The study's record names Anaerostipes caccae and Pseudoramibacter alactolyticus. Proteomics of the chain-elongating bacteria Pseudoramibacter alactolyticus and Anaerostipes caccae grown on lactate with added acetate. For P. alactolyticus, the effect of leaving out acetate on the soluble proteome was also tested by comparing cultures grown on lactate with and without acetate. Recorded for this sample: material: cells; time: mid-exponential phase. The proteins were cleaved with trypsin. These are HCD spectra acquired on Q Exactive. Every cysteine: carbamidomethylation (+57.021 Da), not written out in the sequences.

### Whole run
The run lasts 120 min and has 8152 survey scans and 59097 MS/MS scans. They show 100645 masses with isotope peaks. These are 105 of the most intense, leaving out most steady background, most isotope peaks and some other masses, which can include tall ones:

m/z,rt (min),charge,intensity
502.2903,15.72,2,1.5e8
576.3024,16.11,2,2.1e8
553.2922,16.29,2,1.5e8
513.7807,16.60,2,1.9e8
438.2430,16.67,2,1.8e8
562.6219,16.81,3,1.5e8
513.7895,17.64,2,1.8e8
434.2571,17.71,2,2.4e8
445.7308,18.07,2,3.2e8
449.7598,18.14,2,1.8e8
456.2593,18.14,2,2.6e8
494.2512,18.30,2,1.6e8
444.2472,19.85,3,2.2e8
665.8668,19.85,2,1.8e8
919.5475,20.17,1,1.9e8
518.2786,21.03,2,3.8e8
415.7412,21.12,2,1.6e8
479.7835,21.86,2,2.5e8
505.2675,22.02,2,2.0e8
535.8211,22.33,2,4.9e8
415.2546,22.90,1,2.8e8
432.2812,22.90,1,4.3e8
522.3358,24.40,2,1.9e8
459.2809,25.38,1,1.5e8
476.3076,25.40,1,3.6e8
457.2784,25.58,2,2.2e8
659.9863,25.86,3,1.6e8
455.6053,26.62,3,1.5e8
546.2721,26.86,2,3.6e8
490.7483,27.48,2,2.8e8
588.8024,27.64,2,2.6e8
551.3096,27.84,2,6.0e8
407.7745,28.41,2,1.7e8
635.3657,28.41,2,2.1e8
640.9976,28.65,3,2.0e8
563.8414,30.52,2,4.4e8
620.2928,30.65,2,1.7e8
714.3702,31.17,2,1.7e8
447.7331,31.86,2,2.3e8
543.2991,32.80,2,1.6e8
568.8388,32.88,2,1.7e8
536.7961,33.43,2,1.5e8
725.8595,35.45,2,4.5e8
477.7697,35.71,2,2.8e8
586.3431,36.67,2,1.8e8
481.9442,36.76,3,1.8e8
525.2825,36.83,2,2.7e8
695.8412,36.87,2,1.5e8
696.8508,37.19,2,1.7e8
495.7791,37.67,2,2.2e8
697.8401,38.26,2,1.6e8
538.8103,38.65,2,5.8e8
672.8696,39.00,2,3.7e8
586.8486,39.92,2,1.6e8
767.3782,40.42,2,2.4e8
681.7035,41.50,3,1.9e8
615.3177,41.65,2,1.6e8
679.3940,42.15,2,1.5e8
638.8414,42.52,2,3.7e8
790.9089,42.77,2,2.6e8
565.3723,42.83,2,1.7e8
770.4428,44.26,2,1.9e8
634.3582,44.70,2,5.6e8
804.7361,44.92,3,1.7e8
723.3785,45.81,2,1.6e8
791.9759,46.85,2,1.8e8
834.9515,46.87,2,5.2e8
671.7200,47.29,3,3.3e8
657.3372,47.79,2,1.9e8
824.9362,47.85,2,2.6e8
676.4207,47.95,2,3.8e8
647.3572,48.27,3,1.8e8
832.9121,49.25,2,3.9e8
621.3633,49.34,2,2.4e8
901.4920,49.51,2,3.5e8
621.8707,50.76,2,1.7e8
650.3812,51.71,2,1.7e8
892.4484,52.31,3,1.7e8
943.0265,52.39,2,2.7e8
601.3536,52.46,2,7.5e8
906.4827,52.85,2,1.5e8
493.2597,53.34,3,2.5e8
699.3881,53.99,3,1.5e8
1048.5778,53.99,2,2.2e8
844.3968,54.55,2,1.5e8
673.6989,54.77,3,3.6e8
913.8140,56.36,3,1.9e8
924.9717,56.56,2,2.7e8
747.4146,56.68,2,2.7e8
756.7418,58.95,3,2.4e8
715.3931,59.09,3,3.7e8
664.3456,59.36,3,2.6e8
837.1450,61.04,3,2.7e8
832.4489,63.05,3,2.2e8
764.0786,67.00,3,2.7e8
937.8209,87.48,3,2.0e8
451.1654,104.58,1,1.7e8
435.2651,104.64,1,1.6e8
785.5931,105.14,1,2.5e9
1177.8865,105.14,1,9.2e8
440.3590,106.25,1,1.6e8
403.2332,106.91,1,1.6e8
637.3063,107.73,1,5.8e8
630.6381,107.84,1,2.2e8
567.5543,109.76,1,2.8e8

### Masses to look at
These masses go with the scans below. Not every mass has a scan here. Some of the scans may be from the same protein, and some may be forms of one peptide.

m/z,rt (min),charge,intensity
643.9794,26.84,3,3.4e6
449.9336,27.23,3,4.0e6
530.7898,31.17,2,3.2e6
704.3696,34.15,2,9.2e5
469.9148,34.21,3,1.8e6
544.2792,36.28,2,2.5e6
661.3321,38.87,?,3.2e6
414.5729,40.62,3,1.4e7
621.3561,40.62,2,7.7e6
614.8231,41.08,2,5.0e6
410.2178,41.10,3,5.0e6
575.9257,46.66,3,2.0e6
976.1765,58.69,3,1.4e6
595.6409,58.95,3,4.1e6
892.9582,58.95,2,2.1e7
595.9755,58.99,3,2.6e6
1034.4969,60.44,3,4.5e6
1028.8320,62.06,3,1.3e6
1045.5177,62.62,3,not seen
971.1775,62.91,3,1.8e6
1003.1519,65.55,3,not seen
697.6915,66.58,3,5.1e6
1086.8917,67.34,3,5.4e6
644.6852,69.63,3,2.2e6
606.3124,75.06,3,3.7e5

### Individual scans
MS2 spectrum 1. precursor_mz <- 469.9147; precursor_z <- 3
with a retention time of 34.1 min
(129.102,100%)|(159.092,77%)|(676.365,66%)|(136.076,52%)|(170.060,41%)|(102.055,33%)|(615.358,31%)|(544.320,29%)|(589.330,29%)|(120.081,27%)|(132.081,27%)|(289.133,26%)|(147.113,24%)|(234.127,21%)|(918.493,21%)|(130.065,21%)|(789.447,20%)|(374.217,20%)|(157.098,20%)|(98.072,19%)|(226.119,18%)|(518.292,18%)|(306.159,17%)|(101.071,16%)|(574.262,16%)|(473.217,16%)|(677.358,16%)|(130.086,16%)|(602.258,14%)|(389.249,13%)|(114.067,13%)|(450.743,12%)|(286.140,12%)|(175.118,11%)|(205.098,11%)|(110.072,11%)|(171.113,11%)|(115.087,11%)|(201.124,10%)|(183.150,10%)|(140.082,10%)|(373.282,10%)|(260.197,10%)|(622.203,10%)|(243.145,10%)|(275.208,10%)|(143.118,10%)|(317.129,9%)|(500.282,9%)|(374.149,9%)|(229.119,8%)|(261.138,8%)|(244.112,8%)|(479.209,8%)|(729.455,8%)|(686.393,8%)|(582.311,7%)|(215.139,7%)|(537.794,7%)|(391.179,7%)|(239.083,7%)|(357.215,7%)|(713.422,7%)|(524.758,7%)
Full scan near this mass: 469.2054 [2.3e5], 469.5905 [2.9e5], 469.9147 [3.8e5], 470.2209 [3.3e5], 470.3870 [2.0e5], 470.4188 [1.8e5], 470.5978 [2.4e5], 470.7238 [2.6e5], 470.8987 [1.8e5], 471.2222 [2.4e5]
Marked peaks: [(147.113, "y1"), (275.208, "y2"), (389.249, "y3"), (518.292, "y4"), (589.330, "y5"), (676.365, "y6"), (789.447, "y7"), (918.493, "y8"), (537.794, "y10^2+"), (391.179, "b3"), (129.102, "y1-H2O"), (130.086, "y1-NH3"), (500.282, "y4-H2O"), (450.743, "y8-H2O^2+"), (306.159, "a2"), (286.140, "internal GVE"), (102.055, "imm E"), (120.081, "imm F"), (159.092, "imm W")]
Proposed sequence: WFGVELSAENKK, 99%
From: dTDP-4-dehydrorhamnose 3,5-epimerase (rfbC, B0MHD3, Anaerostipes caccae)

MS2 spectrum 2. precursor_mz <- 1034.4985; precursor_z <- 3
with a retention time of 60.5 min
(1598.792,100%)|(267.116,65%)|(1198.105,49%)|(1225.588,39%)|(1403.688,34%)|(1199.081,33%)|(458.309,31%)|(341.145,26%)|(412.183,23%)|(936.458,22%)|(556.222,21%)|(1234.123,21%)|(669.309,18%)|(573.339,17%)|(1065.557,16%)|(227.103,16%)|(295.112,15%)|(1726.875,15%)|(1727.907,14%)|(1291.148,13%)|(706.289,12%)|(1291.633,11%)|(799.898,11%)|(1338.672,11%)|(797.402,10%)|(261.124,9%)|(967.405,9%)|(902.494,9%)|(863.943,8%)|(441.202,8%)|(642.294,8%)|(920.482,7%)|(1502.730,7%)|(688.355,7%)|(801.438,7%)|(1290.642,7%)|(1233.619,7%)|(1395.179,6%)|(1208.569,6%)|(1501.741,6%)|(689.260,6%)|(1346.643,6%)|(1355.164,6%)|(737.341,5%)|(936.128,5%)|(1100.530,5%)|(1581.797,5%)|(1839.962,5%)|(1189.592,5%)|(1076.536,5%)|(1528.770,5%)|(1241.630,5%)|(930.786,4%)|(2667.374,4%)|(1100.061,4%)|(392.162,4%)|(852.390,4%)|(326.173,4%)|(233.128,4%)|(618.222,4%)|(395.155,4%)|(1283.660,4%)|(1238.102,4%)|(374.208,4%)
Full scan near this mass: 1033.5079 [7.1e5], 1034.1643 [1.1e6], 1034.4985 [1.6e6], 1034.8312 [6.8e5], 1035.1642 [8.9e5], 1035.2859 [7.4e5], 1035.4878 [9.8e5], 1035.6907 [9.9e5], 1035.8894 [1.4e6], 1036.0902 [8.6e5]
Marked peaks: [(458.309, "y4"), (573.339, "y5"), (688.355, "y6"), (801.438, "y7"), (902.494, "y8"), (1065.557, "y9"), (1225.588, "y10"), (1338.672, "y11"), (1501.741, "y12"), (1598.792, "y13"), (799.898, "y13^2+"), (1726.875, "y14"), (863.943, "y14^2+"), (1839.962, "y15"), (920.482, "y15^2+"), (1198.105, "y20^2+"), (1233.619, "y21^2+"), (1290.642, "y22^2+"), (1355.164, "y23^2+"), (1403.688, "y24^2+"), (936.128, "y24^3+"), (295.112, "b2"), (392.162, "b3"), (706.289, "b6"), (1208.569, "y10-NH3"), (1189.592, "y20-NH3^2+"), (1346.643, "y23-NH3^2+"), (1395.179, "y24-NH3^2+"), (618.222, "b5-NH3"), (689.260, "b6-NH3"), (267.116, "a2"), (227.103, "internal PE"), (233.128, "internal PY-CO"), (261.124, "internal PY"), (326.173, "internal PVE"), (341.145, "internal PEN"), (374.208, "internal PYI"), (412.183, "internal PENA"), (556.222, "internal PVEDD"), (669.309, "internal PVEDDI"), (936.458, "y24^3+ isotope"), (1234.123, "y21^2+ isotope"), (1291.148, "y22^2+ isotope")]
Proposed sequence: M(+15.99)FPENAPVEDDIKPYICYTLDDGLIR isolated at M+1, 99%
From: Ser/Thr phosphatase family protein (ANACAC_01421, B0MCX9, Anaerostipes caccae)

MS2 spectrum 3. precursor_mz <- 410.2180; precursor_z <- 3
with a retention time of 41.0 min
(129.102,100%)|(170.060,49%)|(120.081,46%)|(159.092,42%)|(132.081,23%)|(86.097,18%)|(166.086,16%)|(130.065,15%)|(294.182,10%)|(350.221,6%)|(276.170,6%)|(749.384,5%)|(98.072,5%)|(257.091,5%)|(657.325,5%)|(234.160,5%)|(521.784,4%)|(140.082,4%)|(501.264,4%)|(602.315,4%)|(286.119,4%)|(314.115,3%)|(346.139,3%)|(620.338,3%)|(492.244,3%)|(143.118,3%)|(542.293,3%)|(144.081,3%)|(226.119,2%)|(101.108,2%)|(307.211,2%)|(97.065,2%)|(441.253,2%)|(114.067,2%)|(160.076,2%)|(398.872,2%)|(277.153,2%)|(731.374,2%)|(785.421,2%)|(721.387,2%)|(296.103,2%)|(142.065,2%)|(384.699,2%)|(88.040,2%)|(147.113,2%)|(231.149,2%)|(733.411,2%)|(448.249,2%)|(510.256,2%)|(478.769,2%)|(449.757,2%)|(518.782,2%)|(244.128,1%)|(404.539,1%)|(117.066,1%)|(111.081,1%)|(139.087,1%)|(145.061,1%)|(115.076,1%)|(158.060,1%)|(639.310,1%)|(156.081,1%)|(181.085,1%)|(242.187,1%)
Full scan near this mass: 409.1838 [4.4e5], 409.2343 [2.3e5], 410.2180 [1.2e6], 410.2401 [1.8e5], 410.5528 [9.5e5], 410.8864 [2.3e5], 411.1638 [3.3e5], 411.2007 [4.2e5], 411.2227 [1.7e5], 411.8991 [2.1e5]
Marked peaks: [(166.086, "y1"), (294.182, "y2"), (441.253, "y3"), (542.293, "y4"), (657.325, "y5"), (785.421, "y6"), (449.757, "y7^2+"), (521.784, "y9^2+"), (276.170, "y2-H2O"), (277.153, "y2-NH3"), (639.310, "y5-H2O"), (384.699, "y6-NH3^2+"), (404.539, "parent-NH3^3+"), (492.244, "internal KDTF"), (86.097, "imm L/I"), (88.040, "imm D"), (101.108, "imm K"), (120.081, "imm F"), (159.092, "imm W")]
Proposed sequence: WSGLKDTFKF, 99%
From: dTDP-4-dehydrorhamnose 3,5-epimerase (rfbC, B0MHD3, Anaerostipes caccae)

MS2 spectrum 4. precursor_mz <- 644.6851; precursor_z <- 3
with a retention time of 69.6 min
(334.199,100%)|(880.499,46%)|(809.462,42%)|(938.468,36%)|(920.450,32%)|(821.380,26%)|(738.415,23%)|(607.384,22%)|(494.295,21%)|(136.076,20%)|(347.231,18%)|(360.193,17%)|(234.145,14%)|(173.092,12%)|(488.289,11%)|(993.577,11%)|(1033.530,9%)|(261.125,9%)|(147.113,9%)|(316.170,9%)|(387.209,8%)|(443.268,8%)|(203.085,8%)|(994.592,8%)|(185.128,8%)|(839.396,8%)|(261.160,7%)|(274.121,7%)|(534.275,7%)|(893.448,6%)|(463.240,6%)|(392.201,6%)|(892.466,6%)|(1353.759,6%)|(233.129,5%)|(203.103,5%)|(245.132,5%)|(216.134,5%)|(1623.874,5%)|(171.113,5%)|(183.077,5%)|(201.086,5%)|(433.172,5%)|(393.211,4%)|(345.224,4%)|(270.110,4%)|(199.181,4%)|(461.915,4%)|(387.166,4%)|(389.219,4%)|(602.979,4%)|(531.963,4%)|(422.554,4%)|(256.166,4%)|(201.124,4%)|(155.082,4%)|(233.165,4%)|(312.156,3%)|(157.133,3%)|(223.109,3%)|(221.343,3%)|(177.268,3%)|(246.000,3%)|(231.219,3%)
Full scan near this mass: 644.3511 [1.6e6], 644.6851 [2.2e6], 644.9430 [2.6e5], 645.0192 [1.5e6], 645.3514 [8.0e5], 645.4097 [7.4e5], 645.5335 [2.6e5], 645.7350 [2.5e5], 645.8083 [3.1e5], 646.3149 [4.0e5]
Marked peaks: [(147.113, "y1"), (234.145, "y2"), (347.231, "y3"), (494.295, "y4"), (607.384, "y5"), (738.415, "y6"), (809.462, "y7"), (880.499, "y8"), (993.577, "y9"), (201.086, "b2"), (839.396, "b7"), (938.468, "b8"), (216.134, "y2-H2O"), (488.289, "y9-H2O^2+"), (183.077, "b2-H2O"), (270.110, "b3-H2O"), (433.172, "b4-H2O"), (821.380, "b7-H2O"), (920.450, "b8-H2O"), (1033.530, "b9-H2O"), (173.092, "a2"), (157.133, "internal IA-CO"), (185.128, "internal IA"), (201.124, "internal LS"), (203.085, "internal AM"), (233.129, "internal PY-CO"), (233.165, "internal IF-CO"), (245.132, "internal MI"), (256.166, "internal IAA"), (261.125, "internal PY"), (261.160, "internal IF"), (274.121, "internal AAM"), (316.170, "internal AMI"), (360.193, "internal PYV"), (387.209, "internal IAAM"), (389.219, "internal YKP"), (392.201, "internal MIF"), (463.240, "internal AMIF"), (136.076, "imm Y")]
Proposed sequence: EASYKPYVIAAMIFLSK isolated at M+1, 99%
From: Carbamoyltransferase YgeW (ygeW, B0MJH4, Anaerostipes caccae)

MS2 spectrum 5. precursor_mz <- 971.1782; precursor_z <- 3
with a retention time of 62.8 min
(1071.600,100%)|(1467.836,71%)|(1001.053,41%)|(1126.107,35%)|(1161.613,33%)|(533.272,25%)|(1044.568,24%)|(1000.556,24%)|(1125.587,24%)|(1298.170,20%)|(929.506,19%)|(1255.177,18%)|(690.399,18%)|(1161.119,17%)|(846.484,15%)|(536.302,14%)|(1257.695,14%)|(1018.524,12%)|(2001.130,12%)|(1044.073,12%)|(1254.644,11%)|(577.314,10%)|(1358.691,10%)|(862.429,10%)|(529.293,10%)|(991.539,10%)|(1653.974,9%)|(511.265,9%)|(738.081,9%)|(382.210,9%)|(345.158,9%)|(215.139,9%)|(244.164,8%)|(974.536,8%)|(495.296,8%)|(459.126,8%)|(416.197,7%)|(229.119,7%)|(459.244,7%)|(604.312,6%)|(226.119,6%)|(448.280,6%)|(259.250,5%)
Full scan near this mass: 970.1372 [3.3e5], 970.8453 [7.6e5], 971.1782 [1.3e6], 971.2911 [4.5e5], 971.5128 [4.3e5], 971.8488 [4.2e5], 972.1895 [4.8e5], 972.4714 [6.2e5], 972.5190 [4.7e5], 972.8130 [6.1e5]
Marked peaks: [(577.314, "y5"), (690.399, "y6"), (846.484, "y8"), (974.536, "y9"), (1071.600, "y10"), (536.302, "y10^2+"), (1257.695, "y12"), (1467.836, "y14"), (1000.556, "y19^2+"), (1044.073, "y20^2+"), (1125.587, "y21^2+"), (1161.119, "y22^2+"), (991.539, "y19-H2O^2+"), (226.119, "internal PQ"), (345.158, "internal SWA"), (382.210, "internal VPQG"), (495.296, "internal PQGVI"), (533.272, "internal PSYGK"), (1001.053, "y19^2+ isotope"), (1044.568, "y20^2+ isotope"), (1161.613, "y22^2+ isotope")]
Proposed sequence: LAMSWAYSPSYGKPLSVPQGVIGLMTR isolated at M+2, 90%
From: Carbamoyltransferase YgeW (ygeW, B0MJH4, Anaerostipes caccae)

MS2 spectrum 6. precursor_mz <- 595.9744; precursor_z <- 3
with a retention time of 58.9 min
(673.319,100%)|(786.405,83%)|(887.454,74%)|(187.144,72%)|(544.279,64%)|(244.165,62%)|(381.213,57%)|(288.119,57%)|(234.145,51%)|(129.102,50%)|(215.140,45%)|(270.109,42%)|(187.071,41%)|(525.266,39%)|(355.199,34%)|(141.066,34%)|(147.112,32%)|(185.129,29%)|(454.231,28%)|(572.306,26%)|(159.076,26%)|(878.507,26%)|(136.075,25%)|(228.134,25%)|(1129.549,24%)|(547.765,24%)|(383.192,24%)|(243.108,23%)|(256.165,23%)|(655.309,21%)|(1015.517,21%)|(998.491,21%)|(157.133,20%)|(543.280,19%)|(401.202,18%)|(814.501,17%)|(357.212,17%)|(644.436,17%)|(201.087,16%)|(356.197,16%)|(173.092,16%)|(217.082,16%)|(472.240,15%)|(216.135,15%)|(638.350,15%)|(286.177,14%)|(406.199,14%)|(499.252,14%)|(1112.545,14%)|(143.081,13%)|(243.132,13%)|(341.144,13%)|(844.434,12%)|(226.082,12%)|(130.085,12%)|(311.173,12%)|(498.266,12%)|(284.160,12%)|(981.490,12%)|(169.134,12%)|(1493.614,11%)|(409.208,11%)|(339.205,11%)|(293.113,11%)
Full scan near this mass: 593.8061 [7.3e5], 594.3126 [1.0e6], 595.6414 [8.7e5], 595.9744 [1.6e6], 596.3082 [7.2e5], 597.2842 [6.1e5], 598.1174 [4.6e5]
Marked peaks: [(147.112, "y1"), (234.145, "y2"), (381.213, "y3"), (544.279, "y4"), (673.319, "y5"), (786.405, "y6"), (887.454, "y7"), (1015.517, "y8"), (1129.549, "y9"), (187.071, "b2"), (288.119, "b3"), (401.202, "b4"), (472.240, "b5"), (543.280, "b6"), (129.102, "y1-H2O"), (130.085, "y1-NH3"), (216.135, "y2-H2O"), (655.309, "y5-H2O"), (998.491, "y8-NH3"), (499.252, "y8-H2O^2+"), (270.109, "b3-H2O"), (383.192, "b4-H2O"), (454.231, "b5-H2O"), (525.266, "b6-H2O"), (638.350, "b7-H2O"), (981.490, "b10-H2O"), (159.076, "a2"), (143.081, "internal AA"), (157.133, "internal IA-CO"), (185.129, "internal IA"), (187.144, "internal TI-CO"), (215.140, "internal TI"), (217.082, "internal DT"), (228.134, "internal LN"), (243.108, "internal NQ"), (243.132, "internal IE"), (256.165, "internal IAA"), (286.177, "internal TIA"), (293.113, "internal EY"), (357.212, "internal TIAA"), (406.199, "internal IEY"), (136.075, "imm Y")]
Proposed sequence: ADTIAALNQTIEYFSK isolated at M+1, 99%
From: Ser/Thr phosphatase family protein (ANACAC_01421, B0MCX9, Anaerostipes caccae)

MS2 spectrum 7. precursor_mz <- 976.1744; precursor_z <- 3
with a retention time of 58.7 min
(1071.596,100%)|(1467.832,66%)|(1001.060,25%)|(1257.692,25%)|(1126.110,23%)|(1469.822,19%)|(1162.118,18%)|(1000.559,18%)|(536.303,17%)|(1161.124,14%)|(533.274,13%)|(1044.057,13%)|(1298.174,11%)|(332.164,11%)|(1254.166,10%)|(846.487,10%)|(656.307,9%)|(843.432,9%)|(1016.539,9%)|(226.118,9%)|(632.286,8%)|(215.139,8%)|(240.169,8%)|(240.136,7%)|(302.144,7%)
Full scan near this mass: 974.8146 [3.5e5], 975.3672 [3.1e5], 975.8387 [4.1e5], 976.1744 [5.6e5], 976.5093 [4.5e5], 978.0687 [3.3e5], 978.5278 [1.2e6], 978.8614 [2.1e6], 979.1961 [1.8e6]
Marked peaks: [(846.487, "y8"), (1071.596, "y10"), (536.303, "y10^2+"), (1257.692, "y12"), (1467.832, "y14"), (1000.559, "y19^2+"), (1044.057, "y20^2+"), (1161.124, "y22^2+"), (1254.166, "y23^2+"), (332.164, "b3"), (226.118, "internal PQ"), (533.274, "internal PSYGK"), (1001.060, "y19^2+ isotope")]
Proposed sequence: LAM(+15.99)SWAYSPSYGKPLSVPQGVIGLMTR isolated at M+1, 90%
From: Carbamoyltransferase YgeW (ygeW, B0MJH4, Anaerostipes caccae)

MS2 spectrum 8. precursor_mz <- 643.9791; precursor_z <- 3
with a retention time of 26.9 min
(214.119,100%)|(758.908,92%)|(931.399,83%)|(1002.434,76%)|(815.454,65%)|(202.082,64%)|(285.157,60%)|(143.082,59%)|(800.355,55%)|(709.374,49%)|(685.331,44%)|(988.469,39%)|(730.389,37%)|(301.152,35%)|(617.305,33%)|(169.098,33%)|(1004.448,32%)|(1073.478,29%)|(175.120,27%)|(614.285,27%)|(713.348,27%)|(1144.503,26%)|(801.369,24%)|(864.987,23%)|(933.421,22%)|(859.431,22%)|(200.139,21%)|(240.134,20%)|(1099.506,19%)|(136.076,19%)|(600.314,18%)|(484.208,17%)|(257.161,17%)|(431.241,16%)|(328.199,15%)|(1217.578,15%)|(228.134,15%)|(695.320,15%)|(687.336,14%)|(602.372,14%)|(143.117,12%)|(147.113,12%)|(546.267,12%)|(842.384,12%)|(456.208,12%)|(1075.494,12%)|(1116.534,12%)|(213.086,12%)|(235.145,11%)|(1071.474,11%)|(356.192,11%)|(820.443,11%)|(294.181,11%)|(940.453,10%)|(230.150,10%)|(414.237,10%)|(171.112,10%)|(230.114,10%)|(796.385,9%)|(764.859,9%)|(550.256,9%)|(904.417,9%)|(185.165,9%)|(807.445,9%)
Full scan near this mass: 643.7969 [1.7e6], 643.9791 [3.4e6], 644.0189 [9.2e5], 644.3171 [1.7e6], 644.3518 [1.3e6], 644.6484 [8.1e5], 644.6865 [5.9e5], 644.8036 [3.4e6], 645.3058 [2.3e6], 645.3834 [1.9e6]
Marked peaks: [(147.113, "y1"), (294.181, "y2"), (431.241, "y3"), (546.267, "y4"), (617.305, "y5"), (730.389, "y6"), (859.431, "y7"), (988.469, "y8"), (1116.534, "y9"), (1217.578, "y10"), (764.859, "y13^2+"), (230.150, "b2"), (614.285, "b6"), (713.348, "b7"), (1099.506, "y9-NH3"), (550.256, "y9-NH3^2+"), (842.384, "y15-NH3^2+"), (796.385, "b8-H2O"), (301.152, "internal KDG")]
Proposed sequence: TKDGPDVTQEELADHFK, 99%
From: Ser/Thr phosphatase family protein (ANACAC_01421, B0MCX9, Anaerostipes caccae)
Apparently also in the isolation window: AAAAAM(+15.99)DAYVYR, 2+, precursor 644.80. Ions: b2 143.082, y1 175.120, b3 214.119, b4 285.157, b5 356.192, y4 600.314, y8 1004.448, y9 1075.494

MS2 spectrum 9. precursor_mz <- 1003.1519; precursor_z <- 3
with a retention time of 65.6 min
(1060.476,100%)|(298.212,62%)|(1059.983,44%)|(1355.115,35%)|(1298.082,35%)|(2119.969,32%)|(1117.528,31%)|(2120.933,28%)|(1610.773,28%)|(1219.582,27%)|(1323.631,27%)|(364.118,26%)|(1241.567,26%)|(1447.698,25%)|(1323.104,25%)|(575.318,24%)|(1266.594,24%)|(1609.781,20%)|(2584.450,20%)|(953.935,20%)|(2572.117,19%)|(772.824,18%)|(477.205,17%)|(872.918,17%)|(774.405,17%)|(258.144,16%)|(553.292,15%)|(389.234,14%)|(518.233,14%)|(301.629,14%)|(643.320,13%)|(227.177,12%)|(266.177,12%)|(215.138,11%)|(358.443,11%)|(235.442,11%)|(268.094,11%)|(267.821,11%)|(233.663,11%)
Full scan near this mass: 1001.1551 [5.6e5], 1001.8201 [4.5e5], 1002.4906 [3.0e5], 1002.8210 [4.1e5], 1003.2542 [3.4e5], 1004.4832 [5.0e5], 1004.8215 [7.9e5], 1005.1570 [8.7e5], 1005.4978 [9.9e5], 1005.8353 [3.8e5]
Marked peaks: [(575.318, "y4"), (1219.582, "y10"), (1609.781, "y14"), (953.935, "y16^2+"), (1059.983, "y18^2+"), (1298.082, "y22^2+"), (298.212, "b3"), (774.405, "b7"), (258.144, "y2-H2O"), (364.118, "internal DTM(+15.99)"), (1060.476, "y18^2+ isotope"), (1610.773, "y14 isotope")]
Proposed sequence: AIIIDTM(+15.99)IPDCHYGGLTDEVAEWLEK isolated at M+2, 90%
From: Ser/Thr phosphatase family protein (ANACAC_01421, B0MCX9, Anaerostipes caccae)

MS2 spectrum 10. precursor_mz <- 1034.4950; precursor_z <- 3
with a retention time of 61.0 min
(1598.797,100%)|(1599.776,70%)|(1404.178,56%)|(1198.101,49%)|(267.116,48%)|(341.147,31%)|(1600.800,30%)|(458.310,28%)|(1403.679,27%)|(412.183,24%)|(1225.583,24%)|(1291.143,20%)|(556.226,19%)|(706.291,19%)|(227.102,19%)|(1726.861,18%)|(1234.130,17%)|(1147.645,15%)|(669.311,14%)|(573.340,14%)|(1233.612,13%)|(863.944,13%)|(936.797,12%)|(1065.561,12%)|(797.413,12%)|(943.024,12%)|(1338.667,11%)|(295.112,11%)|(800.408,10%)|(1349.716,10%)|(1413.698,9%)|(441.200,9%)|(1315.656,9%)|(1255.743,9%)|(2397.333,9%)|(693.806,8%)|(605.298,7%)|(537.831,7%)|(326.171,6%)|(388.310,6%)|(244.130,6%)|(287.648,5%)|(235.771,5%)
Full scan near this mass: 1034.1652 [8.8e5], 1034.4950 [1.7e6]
Marked peaks: [(458.310, "y4"), (573.340, "y5"), (1065.561, "y9"), (1225.583, "y10"), (1338.667, "y11"), (1598.797, "y13"), (1726.861, "y14"), (863.944, "y14^2+"), (1198.101, "y20^2+"), (1233.612, "y21^2+"), (1403.679, "y24^2+"), (295.112, "b2"), (706.291, "b6"), (267.116, "a2"), (227.102, "internal PE"), (326.171, "internal PVE"), (341.147, "internal PEN"), (412.183, "internal PENA"), (441.200, "internal PVED"), (556.226, "internal PVEDD"), (669.311, "internal PVEDDI"), (1404.178, "y24^2+ isotope")]
Proposed sequence: M(+15.99)FPENAPVEDDIKPYICYTLDDGLIR isolated at M+1, 85%; else something else, 15%
From: Ser/Thr phosphatase family protein (ANACAC_01421, B0MCX9, Anaerostipes caccae)

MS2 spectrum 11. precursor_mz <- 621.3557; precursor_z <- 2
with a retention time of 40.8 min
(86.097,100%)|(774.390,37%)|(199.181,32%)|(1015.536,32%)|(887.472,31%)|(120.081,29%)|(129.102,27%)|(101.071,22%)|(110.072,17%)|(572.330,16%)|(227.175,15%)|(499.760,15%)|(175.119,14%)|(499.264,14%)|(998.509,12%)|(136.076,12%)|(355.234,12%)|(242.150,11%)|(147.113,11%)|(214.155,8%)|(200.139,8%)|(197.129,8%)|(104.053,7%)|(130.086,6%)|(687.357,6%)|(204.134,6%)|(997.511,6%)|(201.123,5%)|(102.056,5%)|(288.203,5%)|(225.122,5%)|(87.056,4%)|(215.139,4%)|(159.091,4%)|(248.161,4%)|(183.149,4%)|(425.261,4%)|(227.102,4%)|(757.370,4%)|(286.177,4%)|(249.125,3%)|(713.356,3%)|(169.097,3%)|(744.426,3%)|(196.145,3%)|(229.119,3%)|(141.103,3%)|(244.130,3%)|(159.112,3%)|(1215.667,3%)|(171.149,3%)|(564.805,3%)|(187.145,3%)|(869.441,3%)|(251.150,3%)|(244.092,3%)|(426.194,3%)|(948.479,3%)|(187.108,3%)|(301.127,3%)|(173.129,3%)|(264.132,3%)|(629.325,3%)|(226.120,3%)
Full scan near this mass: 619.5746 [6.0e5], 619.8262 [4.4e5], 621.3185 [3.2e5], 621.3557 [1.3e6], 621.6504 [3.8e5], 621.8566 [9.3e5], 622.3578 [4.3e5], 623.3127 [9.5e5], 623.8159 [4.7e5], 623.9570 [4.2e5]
Marked peaks: [(175.119, "y1"), (288.203, "y2"), (425.261, "y3"), (572.330, "y4"), (687.357, "y5"), (774.390, "y6"), (887.472, "y7"), (1015.536, "y8"), (227.175, "b2"), (355.234, "b3"), (757.370, "y6-NH3"), (998.509, "y8-NH3"), (499.264, "y8-H2O^2+"), (499.760, "y8-NH3^2+"), (199.181, "a2"), (173.129, "internal IS-CO"), (201.123, "internal IS"), (214.155, "internal IQ-CO"), (242.150, "internal IQ"), (251.150, "internal HL"), (86.097, "imm L/I"), (101.071, "imm Q"), (110.072, "imm H"), (120.081, "imm F")]
Proposed sequence: IIQISDFHLR, 99%
From: Ser/Thr phosphatase family protein (ANACAC_01421, B0MCX9, Anaerostipes caccae)

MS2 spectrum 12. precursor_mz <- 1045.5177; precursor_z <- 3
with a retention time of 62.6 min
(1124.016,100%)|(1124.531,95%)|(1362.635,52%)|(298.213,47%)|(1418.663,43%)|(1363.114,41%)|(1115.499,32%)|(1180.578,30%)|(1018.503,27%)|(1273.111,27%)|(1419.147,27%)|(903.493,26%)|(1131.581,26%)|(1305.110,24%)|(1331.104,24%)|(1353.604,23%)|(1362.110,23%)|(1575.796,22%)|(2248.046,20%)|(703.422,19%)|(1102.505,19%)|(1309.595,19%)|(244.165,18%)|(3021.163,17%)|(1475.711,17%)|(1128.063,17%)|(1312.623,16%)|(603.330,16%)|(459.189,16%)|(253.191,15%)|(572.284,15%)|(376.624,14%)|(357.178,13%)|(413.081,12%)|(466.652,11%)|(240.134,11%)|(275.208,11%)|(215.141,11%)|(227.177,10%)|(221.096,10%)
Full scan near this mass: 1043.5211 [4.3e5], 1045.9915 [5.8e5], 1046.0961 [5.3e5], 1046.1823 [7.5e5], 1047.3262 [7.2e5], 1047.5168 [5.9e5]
Marked peaks: [(275.208, "y2"), (703.422, "y5"), (903.493, "y7"), (1124.016, "y19^2+"), (1180.578, "y20^2+"), (1362.110, "y23^2+"), (1418.663, "y24^2+"), (298.213, "b3"), (1115.499, "y19-NH3^2+"), (1353.604, "y23-NH3^2+")]
Proposed sequence: AIIIDTM(+15.99)IPDCHYGGLTDEVAEWLEKK isolated at M+1, 90%
From: Ser/Thr phosphatase family protein (ANACAC_01421, B0MCX9, Anaerostipes caccae)

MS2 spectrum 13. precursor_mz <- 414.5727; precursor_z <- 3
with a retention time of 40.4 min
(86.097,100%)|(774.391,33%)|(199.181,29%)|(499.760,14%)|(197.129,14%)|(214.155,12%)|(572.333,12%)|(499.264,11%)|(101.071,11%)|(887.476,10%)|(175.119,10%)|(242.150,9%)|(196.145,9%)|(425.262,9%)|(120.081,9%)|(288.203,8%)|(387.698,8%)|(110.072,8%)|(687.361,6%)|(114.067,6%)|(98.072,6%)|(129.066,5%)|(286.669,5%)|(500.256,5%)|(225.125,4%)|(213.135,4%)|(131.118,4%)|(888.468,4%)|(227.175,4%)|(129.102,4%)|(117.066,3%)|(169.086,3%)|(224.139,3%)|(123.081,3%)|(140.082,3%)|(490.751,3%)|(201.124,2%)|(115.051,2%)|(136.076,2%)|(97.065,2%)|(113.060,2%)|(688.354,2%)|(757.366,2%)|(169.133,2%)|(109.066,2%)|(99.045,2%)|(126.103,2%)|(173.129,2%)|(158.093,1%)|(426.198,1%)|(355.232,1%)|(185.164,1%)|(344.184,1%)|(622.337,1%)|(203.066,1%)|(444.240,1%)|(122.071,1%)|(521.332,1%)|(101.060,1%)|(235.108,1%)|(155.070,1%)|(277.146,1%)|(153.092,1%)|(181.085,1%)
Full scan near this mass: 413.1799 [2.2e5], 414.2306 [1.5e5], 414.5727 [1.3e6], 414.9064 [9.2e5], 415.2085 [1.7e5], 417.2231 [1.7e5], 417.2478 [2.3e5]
The same neutral mass as scan 11, at another charge and at about the same time. The peaks in common include scan 11's b3, y1, y2, y3, y4, y5, y6 and y7.
Marked peaks: [(175.119, "y1"), (288.203, "y2"), (425.262, "y3"), (213.135, "y3^2+"), (572.333, "y4"), (286.669, "y4^2+"), (687.361, "y5"), (344.184, "y5^2+"), (774.391, "y6"), (387.698, "y6^2+"), (887.476, "y7"), (444.240, "y7^2+"), (227.175, "b2"), (355.232, "b3"), (158.093, "y1-NH3"), (757.366, "y6-NH3"), (499.264, "y8-H2O^2+"), (499.760, "y8-NH3^2+"), (199.181, "a2"), (173.129, "internal IS-CO"), (201.124, "internal IS"), (203.066, "internal SD"), (214.155, "internal IQ-CO"), (242.150, "internal IQ"), (86.097, "imm L/I"), (101.071, "imm Q"), (110.072, "imm H"), (120.081, "imm F")]
Proposed sequence: IIQISDFHLR, 99%
From: Ser/Thr phosphatase family protein (ANACAC_01421, B0MCX9, Anaerostipes caccae)

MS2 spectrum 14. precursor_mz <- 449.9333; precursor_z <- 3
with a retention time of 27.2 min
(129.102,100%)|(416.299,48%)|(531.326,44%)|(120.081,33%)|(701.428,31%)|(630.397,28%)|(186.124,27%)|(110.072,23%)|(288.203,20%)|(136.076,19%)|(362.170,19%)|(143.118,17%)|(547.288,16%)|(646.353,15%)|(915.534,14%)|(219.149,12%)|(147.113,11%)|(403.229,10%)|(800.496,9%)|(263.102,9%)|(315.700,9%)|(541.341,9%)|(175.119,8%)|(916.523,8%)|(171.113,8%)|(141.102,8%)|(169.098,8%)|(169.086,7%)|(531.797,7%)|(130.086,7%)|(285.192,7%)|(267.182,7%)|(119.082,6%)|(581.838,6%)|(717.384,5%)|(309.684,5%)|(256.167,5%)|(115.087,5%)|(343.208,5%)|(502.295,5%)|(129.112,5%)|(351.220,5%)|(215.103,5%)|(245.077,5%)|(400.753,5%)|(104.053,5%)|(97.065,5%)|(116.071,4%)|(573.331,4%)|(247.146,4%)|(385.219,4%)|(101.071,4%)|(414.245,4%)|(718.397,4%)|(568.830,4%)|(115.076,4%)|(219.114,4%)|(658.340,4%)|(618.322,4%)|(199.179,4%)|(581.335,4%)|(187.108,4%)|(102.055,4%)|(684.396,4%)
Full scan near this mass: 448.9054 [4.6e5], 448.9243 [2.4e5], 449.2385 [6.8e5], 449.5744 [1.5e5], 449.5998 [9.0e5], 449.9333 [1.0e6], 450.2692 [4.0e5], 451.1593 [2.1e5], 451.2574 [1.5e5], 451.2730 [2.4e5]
Marked peaks: [(147.113, "y1"), (416.299, "y3"), (531.326, "y4"), (630.397, "y5"), (315.700, "y5^2+"), (701.428, "y6"), (351.220, "y6^2+"), (800.496, "y7"), (400.753, "y7^2+"), (915.534, "y8"), (531.797, "y9^2+"), (581.335, "y10^2+"), (186.124, "b2"), (285.192, "b3"), (547.288, "b5"), (646.353, "b6"), (129.102, "y1-H2O"), (130.086, "y1-NH3"), (684.396, "y6-NH3"), (169.098, "b2-NH3"), (267.182, "b3-H2O"), (414.245, "b4-H2O"), (143.118, "internal VA-CO"), (171.113, "internal VA"), (187.108, "internal DV-CO"), (215.103, "internal DV"), (219.149, "internal VF-CO"), (247.146, "internal VF"), (263.102, "internal FD"), (362.170, "internal VFD"), (385.219, "internal DLR"), (120.081, "imm F"), (129.112, "imm R"), (581.838, "y10^2+ isotope")]
Proposed sequence: GKVFDVAVDLRK isolated at M+1, 99%
From: dTDP-4-dehydrorhamnose 3,5-epimerase (rfbC, B0MHD3, Anaerostipes caccae)

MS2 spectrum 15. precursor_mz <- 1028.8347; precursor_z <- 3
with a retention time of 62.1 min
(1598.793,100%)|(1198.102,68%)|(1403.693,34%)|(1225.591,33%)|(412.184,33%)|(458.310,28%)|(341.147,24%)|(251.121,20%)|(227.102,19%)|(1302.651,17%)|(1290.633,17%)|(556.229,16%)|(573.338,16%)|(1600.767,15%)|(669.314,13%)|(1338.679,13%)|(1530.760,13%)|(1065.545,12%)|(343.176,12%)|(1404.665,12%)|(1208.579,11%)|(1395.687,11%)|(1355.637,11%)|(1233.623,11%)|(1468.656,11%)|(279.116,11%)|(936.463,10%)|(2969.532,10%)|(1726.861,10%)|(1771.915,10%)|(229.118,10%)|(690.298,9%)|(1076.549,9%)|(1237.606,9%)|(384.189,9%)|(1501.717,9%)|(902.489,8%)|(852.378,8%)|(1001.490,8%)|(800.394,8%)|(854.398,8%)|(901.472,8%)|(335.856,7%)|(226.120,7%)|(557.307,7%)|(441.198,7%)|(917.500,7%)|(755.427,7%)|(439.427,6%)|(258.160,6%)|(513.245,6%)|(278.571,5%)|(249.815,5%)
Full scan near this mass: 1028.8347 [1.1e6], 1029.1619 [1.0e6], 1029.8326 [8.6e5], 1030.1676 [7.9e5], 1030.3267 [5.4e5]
Marked peaks: [(458.310, "y4"), (573.338, "y5"), (902.489, "y8"), (1065.545, "y9"), (1225.591, "y10"), (1338.679, "y11"), (1501.717, "y12"), (1598.793, "y13"), (1726.861, "y14"), (1198.102, "y20^2+"), (1233.623, "y21^2+"), (1290.633, "y22^2+"), (1403.693, "y24^2+"), (279.116, "b2"), (690.298, "b6"), (1208.579, "y10-NH3"), (1468.656, "b13-H2O"), (251.121, "a2"), (227.102, "internal PE"), (229.118, "internal VE"), (341.147, "internal PEN"), (412.184, "internal PENA"), (441.198, "internal PVED"), (556.229, "internal PVEDD"), (669.314, "internal PVEDDI")]
Proposed sequence: MFPENAPVEDDIKPYICYTLDDGLIR, 99%
From: Ser/Thr phosphatase family protein (ANACAC_01421, B0MCX9, Anaerostipes caccae)

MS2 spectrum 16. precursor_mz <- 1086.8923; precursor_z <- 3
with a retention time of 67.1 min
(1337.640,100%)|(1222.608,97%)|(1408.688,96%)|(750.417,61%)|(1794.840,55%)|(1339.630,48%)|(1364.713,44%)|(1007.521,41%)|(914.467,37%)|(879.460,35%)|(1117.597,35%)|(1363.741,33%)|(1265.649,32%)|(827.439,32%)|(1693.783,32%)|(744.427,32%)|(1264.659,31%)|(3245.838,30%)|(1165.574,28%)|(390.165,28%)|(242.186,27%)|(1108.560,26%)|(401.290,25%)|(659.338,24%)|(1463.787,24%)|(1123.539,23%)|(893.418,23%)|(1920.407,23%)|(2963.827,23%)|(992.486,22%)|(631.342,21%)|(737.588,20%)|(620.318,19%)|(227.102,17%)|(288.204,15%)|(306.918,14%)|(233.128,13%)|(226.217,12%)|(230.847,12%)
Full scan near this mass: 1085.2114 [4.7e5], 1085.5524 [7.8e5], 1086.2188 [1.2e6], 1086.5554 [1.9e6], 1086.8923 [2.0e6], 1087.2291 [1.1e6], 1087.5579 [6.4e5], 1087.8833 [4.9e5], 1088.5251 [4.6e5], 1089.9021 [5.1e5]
Marked peaks: [(288.204, "y2"), (401.290, "y3"), (750.417, "y6"), (879.460, "y7"), (1007.521, "y8"), (1108.560, "y9"), (1165.574, "y10"), (1222.608, "y11"), (1337.640, "y12"), (1408.688, "y13"), (1693.783, "y16"), (1794.840, "y17"), (242.186, "b2"), (631.342, "b5"), (744.427, "b6"), (1117.597, "b9"), (1264.659, "b10"), (1363.741, "b11"), (227.102, "internal PE"), (390.165, "internal PYE")]
Proposed sequence: LKPYELPEFFVVTGDLADGGTQEGYEIIR isolated at M+2, 99%
From: Ser/Thr phosphatase family protein (ANACAC_01421, B0MCX9, Anaerostipes caccae)

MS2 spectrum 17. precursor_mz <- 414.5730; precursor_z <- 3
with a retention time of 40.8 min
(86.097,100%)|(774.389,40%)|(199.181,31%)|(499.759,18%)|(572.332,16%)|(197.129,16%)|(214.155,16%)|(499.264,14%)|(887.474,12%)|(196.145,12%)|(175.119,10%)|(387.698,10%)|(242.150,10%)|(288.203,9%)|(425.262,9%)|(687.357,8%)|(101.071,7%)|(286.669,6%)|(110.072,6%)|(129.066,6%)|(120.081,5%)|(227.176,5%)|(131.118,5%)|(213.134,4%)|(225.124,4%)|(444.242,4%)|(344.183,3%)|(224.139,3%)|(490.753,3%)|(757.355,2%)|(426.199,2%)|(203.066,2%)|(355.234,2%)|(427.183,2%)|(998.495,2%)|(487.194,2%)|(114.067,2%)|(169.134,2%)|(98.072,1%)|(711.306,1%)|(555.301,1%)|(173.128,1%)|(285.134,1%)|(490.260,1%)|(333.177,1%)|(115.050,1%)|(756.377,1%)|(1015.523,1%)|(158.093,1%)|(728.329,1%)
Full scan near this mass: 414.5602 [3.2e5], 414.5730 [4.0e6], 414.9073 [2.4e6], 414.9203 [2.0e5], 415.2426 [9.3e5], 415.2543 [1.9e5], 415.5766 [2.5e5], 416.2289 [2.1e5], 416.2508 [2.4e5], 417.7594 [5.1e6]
The same neutral mass as scan 11, in a different charge state and at about the same time. Recurring here: that scan's b3, y1, y2, y3, y4, y5, y6 and y7.
Marked peaks: [(175.119, "y1"), (288.203, "y2"), (425.262, "y3"), (213.134, "y3^2+"), (572.332, "y4"), (286.669, "y4^2+"), (687.357, "y5"), (344.183, "y5^2+"), (774.389, "y6"), (387.698, "y6^2+"), (887.474, "y7"), (444.242, "y7^2+"), (227.176, "b2"), (355.234, "b3"), (158.093, "y1-NH3"), (555.301, "y4-NH3"), (756.377, "y6-H2O"), (499.264, "y8-H2O^2+"), (499.759, "y8-NH3^2+"), (199.181, "a2"), (203.066, "internal SD"), (214.155, "internal IQ-CO"), (242.150, "internal IQ"), (285.134, "internal FH"), (487.194, "internal SDFH"), (86.097, "imm L/I"), (101.071, "imm Q"), (110.072, "imm H"), (120.081, "imm F")]
Proposed sequence: IIQISDFHLR, 99%
From: Ser/Thr phosphatase family protein (ANACAC_01421, B0MCX9, Anaerostipes caccae)

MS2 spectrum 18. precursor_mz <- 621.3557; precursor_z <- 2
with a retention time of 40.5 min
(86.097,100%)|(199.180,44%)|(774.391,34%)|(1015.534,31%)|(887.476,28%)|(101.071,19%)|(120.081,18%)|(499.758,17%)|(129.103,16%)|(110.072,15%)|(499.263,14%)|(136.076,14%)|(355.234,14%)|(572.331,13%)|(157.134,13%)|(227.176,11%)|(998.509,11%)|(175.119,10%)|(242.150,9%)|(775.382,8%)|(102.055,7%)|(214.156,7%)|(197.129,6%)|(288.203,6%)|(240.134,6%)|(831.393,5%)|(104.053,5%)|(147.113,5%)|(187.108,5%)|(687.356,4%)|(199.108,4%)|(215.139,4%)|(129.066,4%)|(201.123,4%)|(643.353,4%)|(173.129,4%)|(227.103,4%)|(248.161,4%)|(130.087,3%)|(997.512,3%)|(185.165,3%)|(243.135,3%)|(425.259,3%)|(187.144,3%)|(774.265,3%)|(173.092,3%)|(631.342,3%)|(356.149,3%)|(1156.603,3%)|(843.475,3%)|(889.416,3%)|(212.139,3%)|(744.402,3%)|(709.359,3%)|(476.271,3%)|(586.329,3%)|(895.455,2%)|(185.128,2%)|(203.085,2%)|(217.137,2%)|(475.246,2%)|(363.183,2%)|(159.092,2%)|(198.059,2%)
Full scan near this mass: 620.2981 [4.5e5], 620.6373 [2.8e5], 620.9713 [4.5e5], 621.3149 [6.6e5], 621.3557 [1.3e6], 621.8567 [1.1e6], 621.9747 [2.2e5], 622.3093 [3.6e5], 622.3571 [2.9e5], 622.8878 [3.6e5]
Same precursor as scan 11 and at about the same time. The peaks in common include that scan's y1, y2, y3, y4, y5, y6, y7 and y8.
Marked peaks: [(175.119, "y1"), (288.203, "y2"), (425.259, "y3"), (572.331, "y4"), (687.356, "y5"), (774.391, "y6"), (887.476, "y7"), (1015.534, "y8"), (227.176, "b2"), (355.234, "b3"), (998.509, "y8-NH3"), (499.263, "y8-H2O^2+"), (499.758, "y8-NH3^2+"), (199.180, "a2"), (173.129, "internal IS-CO"), (201.123, "internal IS"), (214.156, "internal IQ-CO"), (242.150, "internal IQ"), (86.097, "imm L/I"), (101.071, "imm Q"), (110.072, "imm H"), (120.081, "imm F")]
Proposed sequence: IIQISDFHLR, 99%
From: Ser/Thr phosphatase family protein (ANACAC_01421, B0MCX9, Anaerostipes caccae)

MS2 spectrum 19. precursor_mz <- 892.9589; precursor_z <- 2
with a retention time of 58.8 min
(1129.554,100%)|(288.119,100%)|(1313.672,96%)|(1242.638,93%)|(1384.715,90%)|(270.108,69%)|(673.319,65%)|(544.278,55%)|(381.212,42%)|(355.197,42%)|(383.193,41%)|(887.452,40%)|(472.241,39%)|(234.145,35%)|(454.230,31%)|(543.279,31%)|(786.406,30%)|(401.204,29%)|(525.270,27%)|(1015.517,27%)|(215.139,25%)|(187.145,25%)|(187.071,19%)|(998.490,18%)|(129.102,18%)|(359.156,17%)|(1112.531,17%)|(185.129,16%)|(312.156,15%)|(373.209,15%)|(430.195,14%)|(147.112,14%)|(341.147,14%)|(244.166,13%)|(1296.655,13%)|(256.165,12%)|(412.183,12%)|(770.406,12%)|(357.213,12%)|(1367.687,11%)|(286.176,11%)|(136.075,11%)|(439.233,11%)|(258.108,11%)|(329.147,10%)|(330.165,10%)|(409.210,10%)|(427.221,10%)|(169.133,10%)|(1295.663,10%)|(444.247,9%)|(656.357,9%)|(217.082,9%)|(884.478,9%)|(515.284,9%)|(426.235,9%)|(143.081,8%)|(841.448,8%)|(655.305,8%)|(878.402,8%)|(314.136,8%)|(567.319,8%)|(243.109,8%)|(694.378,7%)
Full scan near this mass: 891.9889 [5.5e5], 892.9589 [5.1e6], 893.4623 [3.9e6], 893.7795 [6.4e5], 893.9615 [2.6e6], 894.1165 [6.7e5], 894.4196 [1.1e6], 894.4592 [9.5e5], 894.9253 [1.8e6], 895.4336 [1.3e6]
Marked peaks: [(147.112, "y1"), (234.145, "y2"), (381.212, "y3"), (544.278, "y4"), (673.319, "y5"), (786.406, "y6"), (887.452, "y7"), (1015.517, "y8"), (1129.554, "y9"), (1242.638, "y10"), (1313.672, "y11"), (1384.715, "y12"), (187.071, "b2"), (288.119, "b3"), (401.204, "b4"), (472.241, "b5"), (543.279, "b6"), (656.357, "b7"), (770.406, "b8"), (129.102, "y1-H2O"), (655.305, "y5-H2O"), (998.490, "y8-NH3"), (1112.531, "y9-NH3"), (1295.663, "y11-H2O"), (1296.655, "y11-NH3"), (1367.687, "y12-NH3"), (270.108, "b3-H2O"), (383.193, "b4-H2O"), (454.230, "b5-H2O"), (525.270, "b6-H2O"), (373.209, "a4"), (444.247, "a5"), (515.284, "a6"), (143.081, "internal AA"), (185.129, "internal IA"), (187.145, "internal TI-CO"), (215.139, "internal TI"), (217.082, "internal DT"), (243.109, "internal NQ"), (256.165, "internal IAA"), (286.176, "internal TIA"), (312.156, "internal DTI-H2O"), (330.165, "internal DTI"), (357.213, "internal TIAA"), (136.075, "imm Y")]
Proposed sequence: ADTIAALNQTIEYFSK, 99%
From: Ser/Thr phosphatase family protein (ANACAC_01421, B0MCX9, Anaerostipes caccae)

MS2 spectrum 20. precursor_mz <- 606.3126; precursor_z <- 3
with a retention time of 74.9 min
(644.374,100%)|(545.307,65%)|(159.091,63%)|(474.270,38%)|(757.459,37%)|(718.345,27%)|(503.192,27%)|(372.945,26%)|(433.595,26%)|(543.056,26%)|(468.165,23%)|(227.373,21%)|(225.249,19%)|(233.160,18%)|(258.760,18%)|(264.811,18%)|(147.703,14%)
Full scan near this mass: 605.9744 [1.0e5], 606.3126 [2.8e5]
Marked peaks: [(474.270, "y4"), (545.307, "y5"), (644.374, "y6"), (757.459, "y7"), (159.091, "imm W")]
Proposed sequence: TDDELEAVWLVADALR isolated at M+1, 90%
From: Carbamoyltransferase YgeW (ygeW, B0MJH4, Anaerostipes caccae)

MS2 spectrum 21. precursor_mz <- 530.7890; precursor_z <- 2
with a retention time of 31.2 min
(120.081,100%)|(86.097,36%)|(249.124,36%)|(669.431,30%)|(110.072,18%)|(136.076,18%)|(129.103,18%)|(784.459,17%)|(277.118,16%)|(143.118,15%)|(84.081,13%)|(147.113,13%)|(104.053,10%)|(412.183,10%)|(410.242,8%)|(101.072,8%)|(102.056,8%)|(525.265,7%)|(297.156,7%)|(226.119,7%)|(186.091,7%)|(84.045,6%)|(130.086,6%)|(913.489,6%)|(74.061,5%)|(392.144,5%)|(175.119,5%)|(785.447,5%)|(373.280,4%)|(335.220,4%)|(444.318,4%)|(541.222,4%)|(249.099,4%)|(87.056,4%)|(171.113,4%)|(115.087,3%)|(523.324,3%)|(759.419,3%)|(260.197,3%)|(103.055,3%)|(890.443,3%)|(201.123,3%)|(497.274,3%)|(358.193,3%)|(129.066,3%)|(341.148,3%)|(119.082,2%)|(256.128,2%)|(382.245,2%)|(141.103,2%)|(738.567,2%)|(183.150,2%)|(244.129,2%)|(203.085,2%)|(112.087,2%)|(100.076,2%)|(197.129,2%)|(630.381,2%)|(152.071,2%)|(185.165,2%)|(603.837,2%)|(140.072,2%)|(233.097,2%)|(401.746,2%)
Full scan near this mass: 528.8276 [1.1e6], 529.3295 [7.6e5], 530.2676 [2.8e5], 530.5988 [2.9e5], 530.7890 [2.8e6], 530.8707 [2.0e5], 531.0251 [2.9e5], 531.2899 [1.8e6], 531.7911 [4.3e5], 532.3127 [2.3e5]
Marked peaks: [(147.113, "y1"), (260.197, "y2"), (373.280, "y3"), (444.318, "y4"), (669.431, "y6"), (335.220, "y6^2+"), (784.459, "y7"), (913.489, "y8"), (277.118, "b2"), (392.144, "b3"), (129.103, "y1-H2O"), (130.086, "y1-NH3"), (249.124, "a2"), (226.119, "internal PQ"), (297.156, "internal PQA"), (341.148, "internal DPQ"), (410.242, "internal PQAI"), (412.183, "internal DPQA"), (523.324, "internal PQAIL"), (84.045, "imm E-H2O"), (84.081, "imm K-NH3"), (86.097, "imm L/I"), (101.072, "imm Q"), (102.056, "imm E"), (120.081, "imm F")]
Proposed sequence: FEDPQAILK, 99%
From: Carbamoyltransferase YgeW (ygeW, B0MJH4, Anaerostipes caccae)

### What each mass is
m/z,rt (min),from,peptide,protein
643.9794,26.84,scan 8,TKDGPDVTQEELADHFK,Ser/Thr phosphatase family protein (B0MCX9)
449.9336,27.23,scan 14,GKVFDVAVDLRK isolated at M+1,rfbC
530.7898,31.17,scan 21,FEDPQAILK,ygeW
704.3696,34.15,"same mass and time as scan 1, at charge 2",WFGVELSAENKK,rfbC
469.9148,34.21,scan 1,WFGVELSAENKK,rfbC
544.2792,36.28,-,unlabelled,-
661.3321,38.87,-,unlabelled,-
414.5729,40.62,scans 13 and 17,IIQISDFHLR,Ser/Thr phosphatase family protein (B0MCX9)
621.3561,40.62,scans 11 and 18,IIQISDFHLR,Ser/Thr phosphatase family protein (B0MCX9)
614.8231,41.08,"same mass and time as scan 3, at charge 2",WSGLKDTFKF,rfbC
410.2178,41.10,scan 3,WSGLKDTFKF,rfbC
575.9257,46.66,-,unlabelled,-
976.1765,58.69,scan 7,LAM(+15.99)SWAYSPSYGKPLSVPQGVIGLMTR isolated at M+1,ygeW
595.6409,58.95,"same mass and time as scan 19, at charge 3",ADTIAALNQTIEYFSK,Ser/Thr phosphatase family protein (B0MCX9)
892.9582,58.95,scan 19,ADTIAALNQTIEYFSK,Ser/Thr phosphatase family protein (B0MCX9)
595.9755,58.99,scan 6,ADTIAALNQTIEYFSK isolated at M+1,Ser/Thr phosphatase family protein (B0MCX9)
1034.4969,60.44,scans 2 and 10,M(+15.99)FPENAPVEDDIKPYICYTLDDGLIR isolated at M+1,Ser/Thr phosphatase family protein (B0MCX9)
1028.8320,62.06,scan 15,MFPENAPVEDDIKPYICYTLDDGLIR,Ser/Thr phosphatase family protein (B0MCX9)
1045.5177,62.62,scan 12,AIIIDTM(+15.99)IPDCHYGGLTDEVAEWLEKK isolated at M+1,Ser/Thr phosphatase family protein (B0MCX9)
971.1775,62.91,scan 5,LAMSWAYSPSYGKPLSVPQGVIGLMTR isolated at M+2,ygeW
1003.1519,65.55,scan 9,AIIIDTM(+15.99)IPDCHYGGLTDEVAEWLEK isolated at M+2,Ser/Thr phosphatase family protein (B0MCX9)
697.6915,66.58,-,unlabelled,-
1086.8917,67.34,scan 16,LKPYELPEFFVVTGDLADGGTQEGYEIIR isolated at M+2,Ser/Thr phosphatase family protein (B0MCX9)
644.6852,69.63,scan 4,EASYKPYVIAAMIFLSK isolated at M+1,ygeW
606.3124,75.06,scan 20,TDDELEAVWLVADALR isolated at M+1,ygeW

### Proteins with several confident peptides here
- Scans 1, 3 and 14: 3 peptides of dTDP-4-dehydrorhamnose 3,5-epimerase (rfbC, B0MHD3, Anaerostipes caccae). These scans cover residues 80-91, 99-110 and 175-184 of its 184 residues.
- Scans 2, 6, 8, 9, 10, 11, 12, 13, 15, 16, 17, 18 and 19: 7 peptides of Ser/Thr phosphatase family protein (ANACAC_01421, B0MCX9, Anaerostipes caccae). These scans cover residues 3-12, 22-66, 92-144 and 225-241 of its 291 residues.
- Scans 4, 5, 7, 20 and 21: 4 peptides of Carbamoyltransferase YgeW (ygeW, B0MJH4, Anaerostipes caccae). These scans cover residues 33-48, 193-219 and 362-387 of its 399 residues.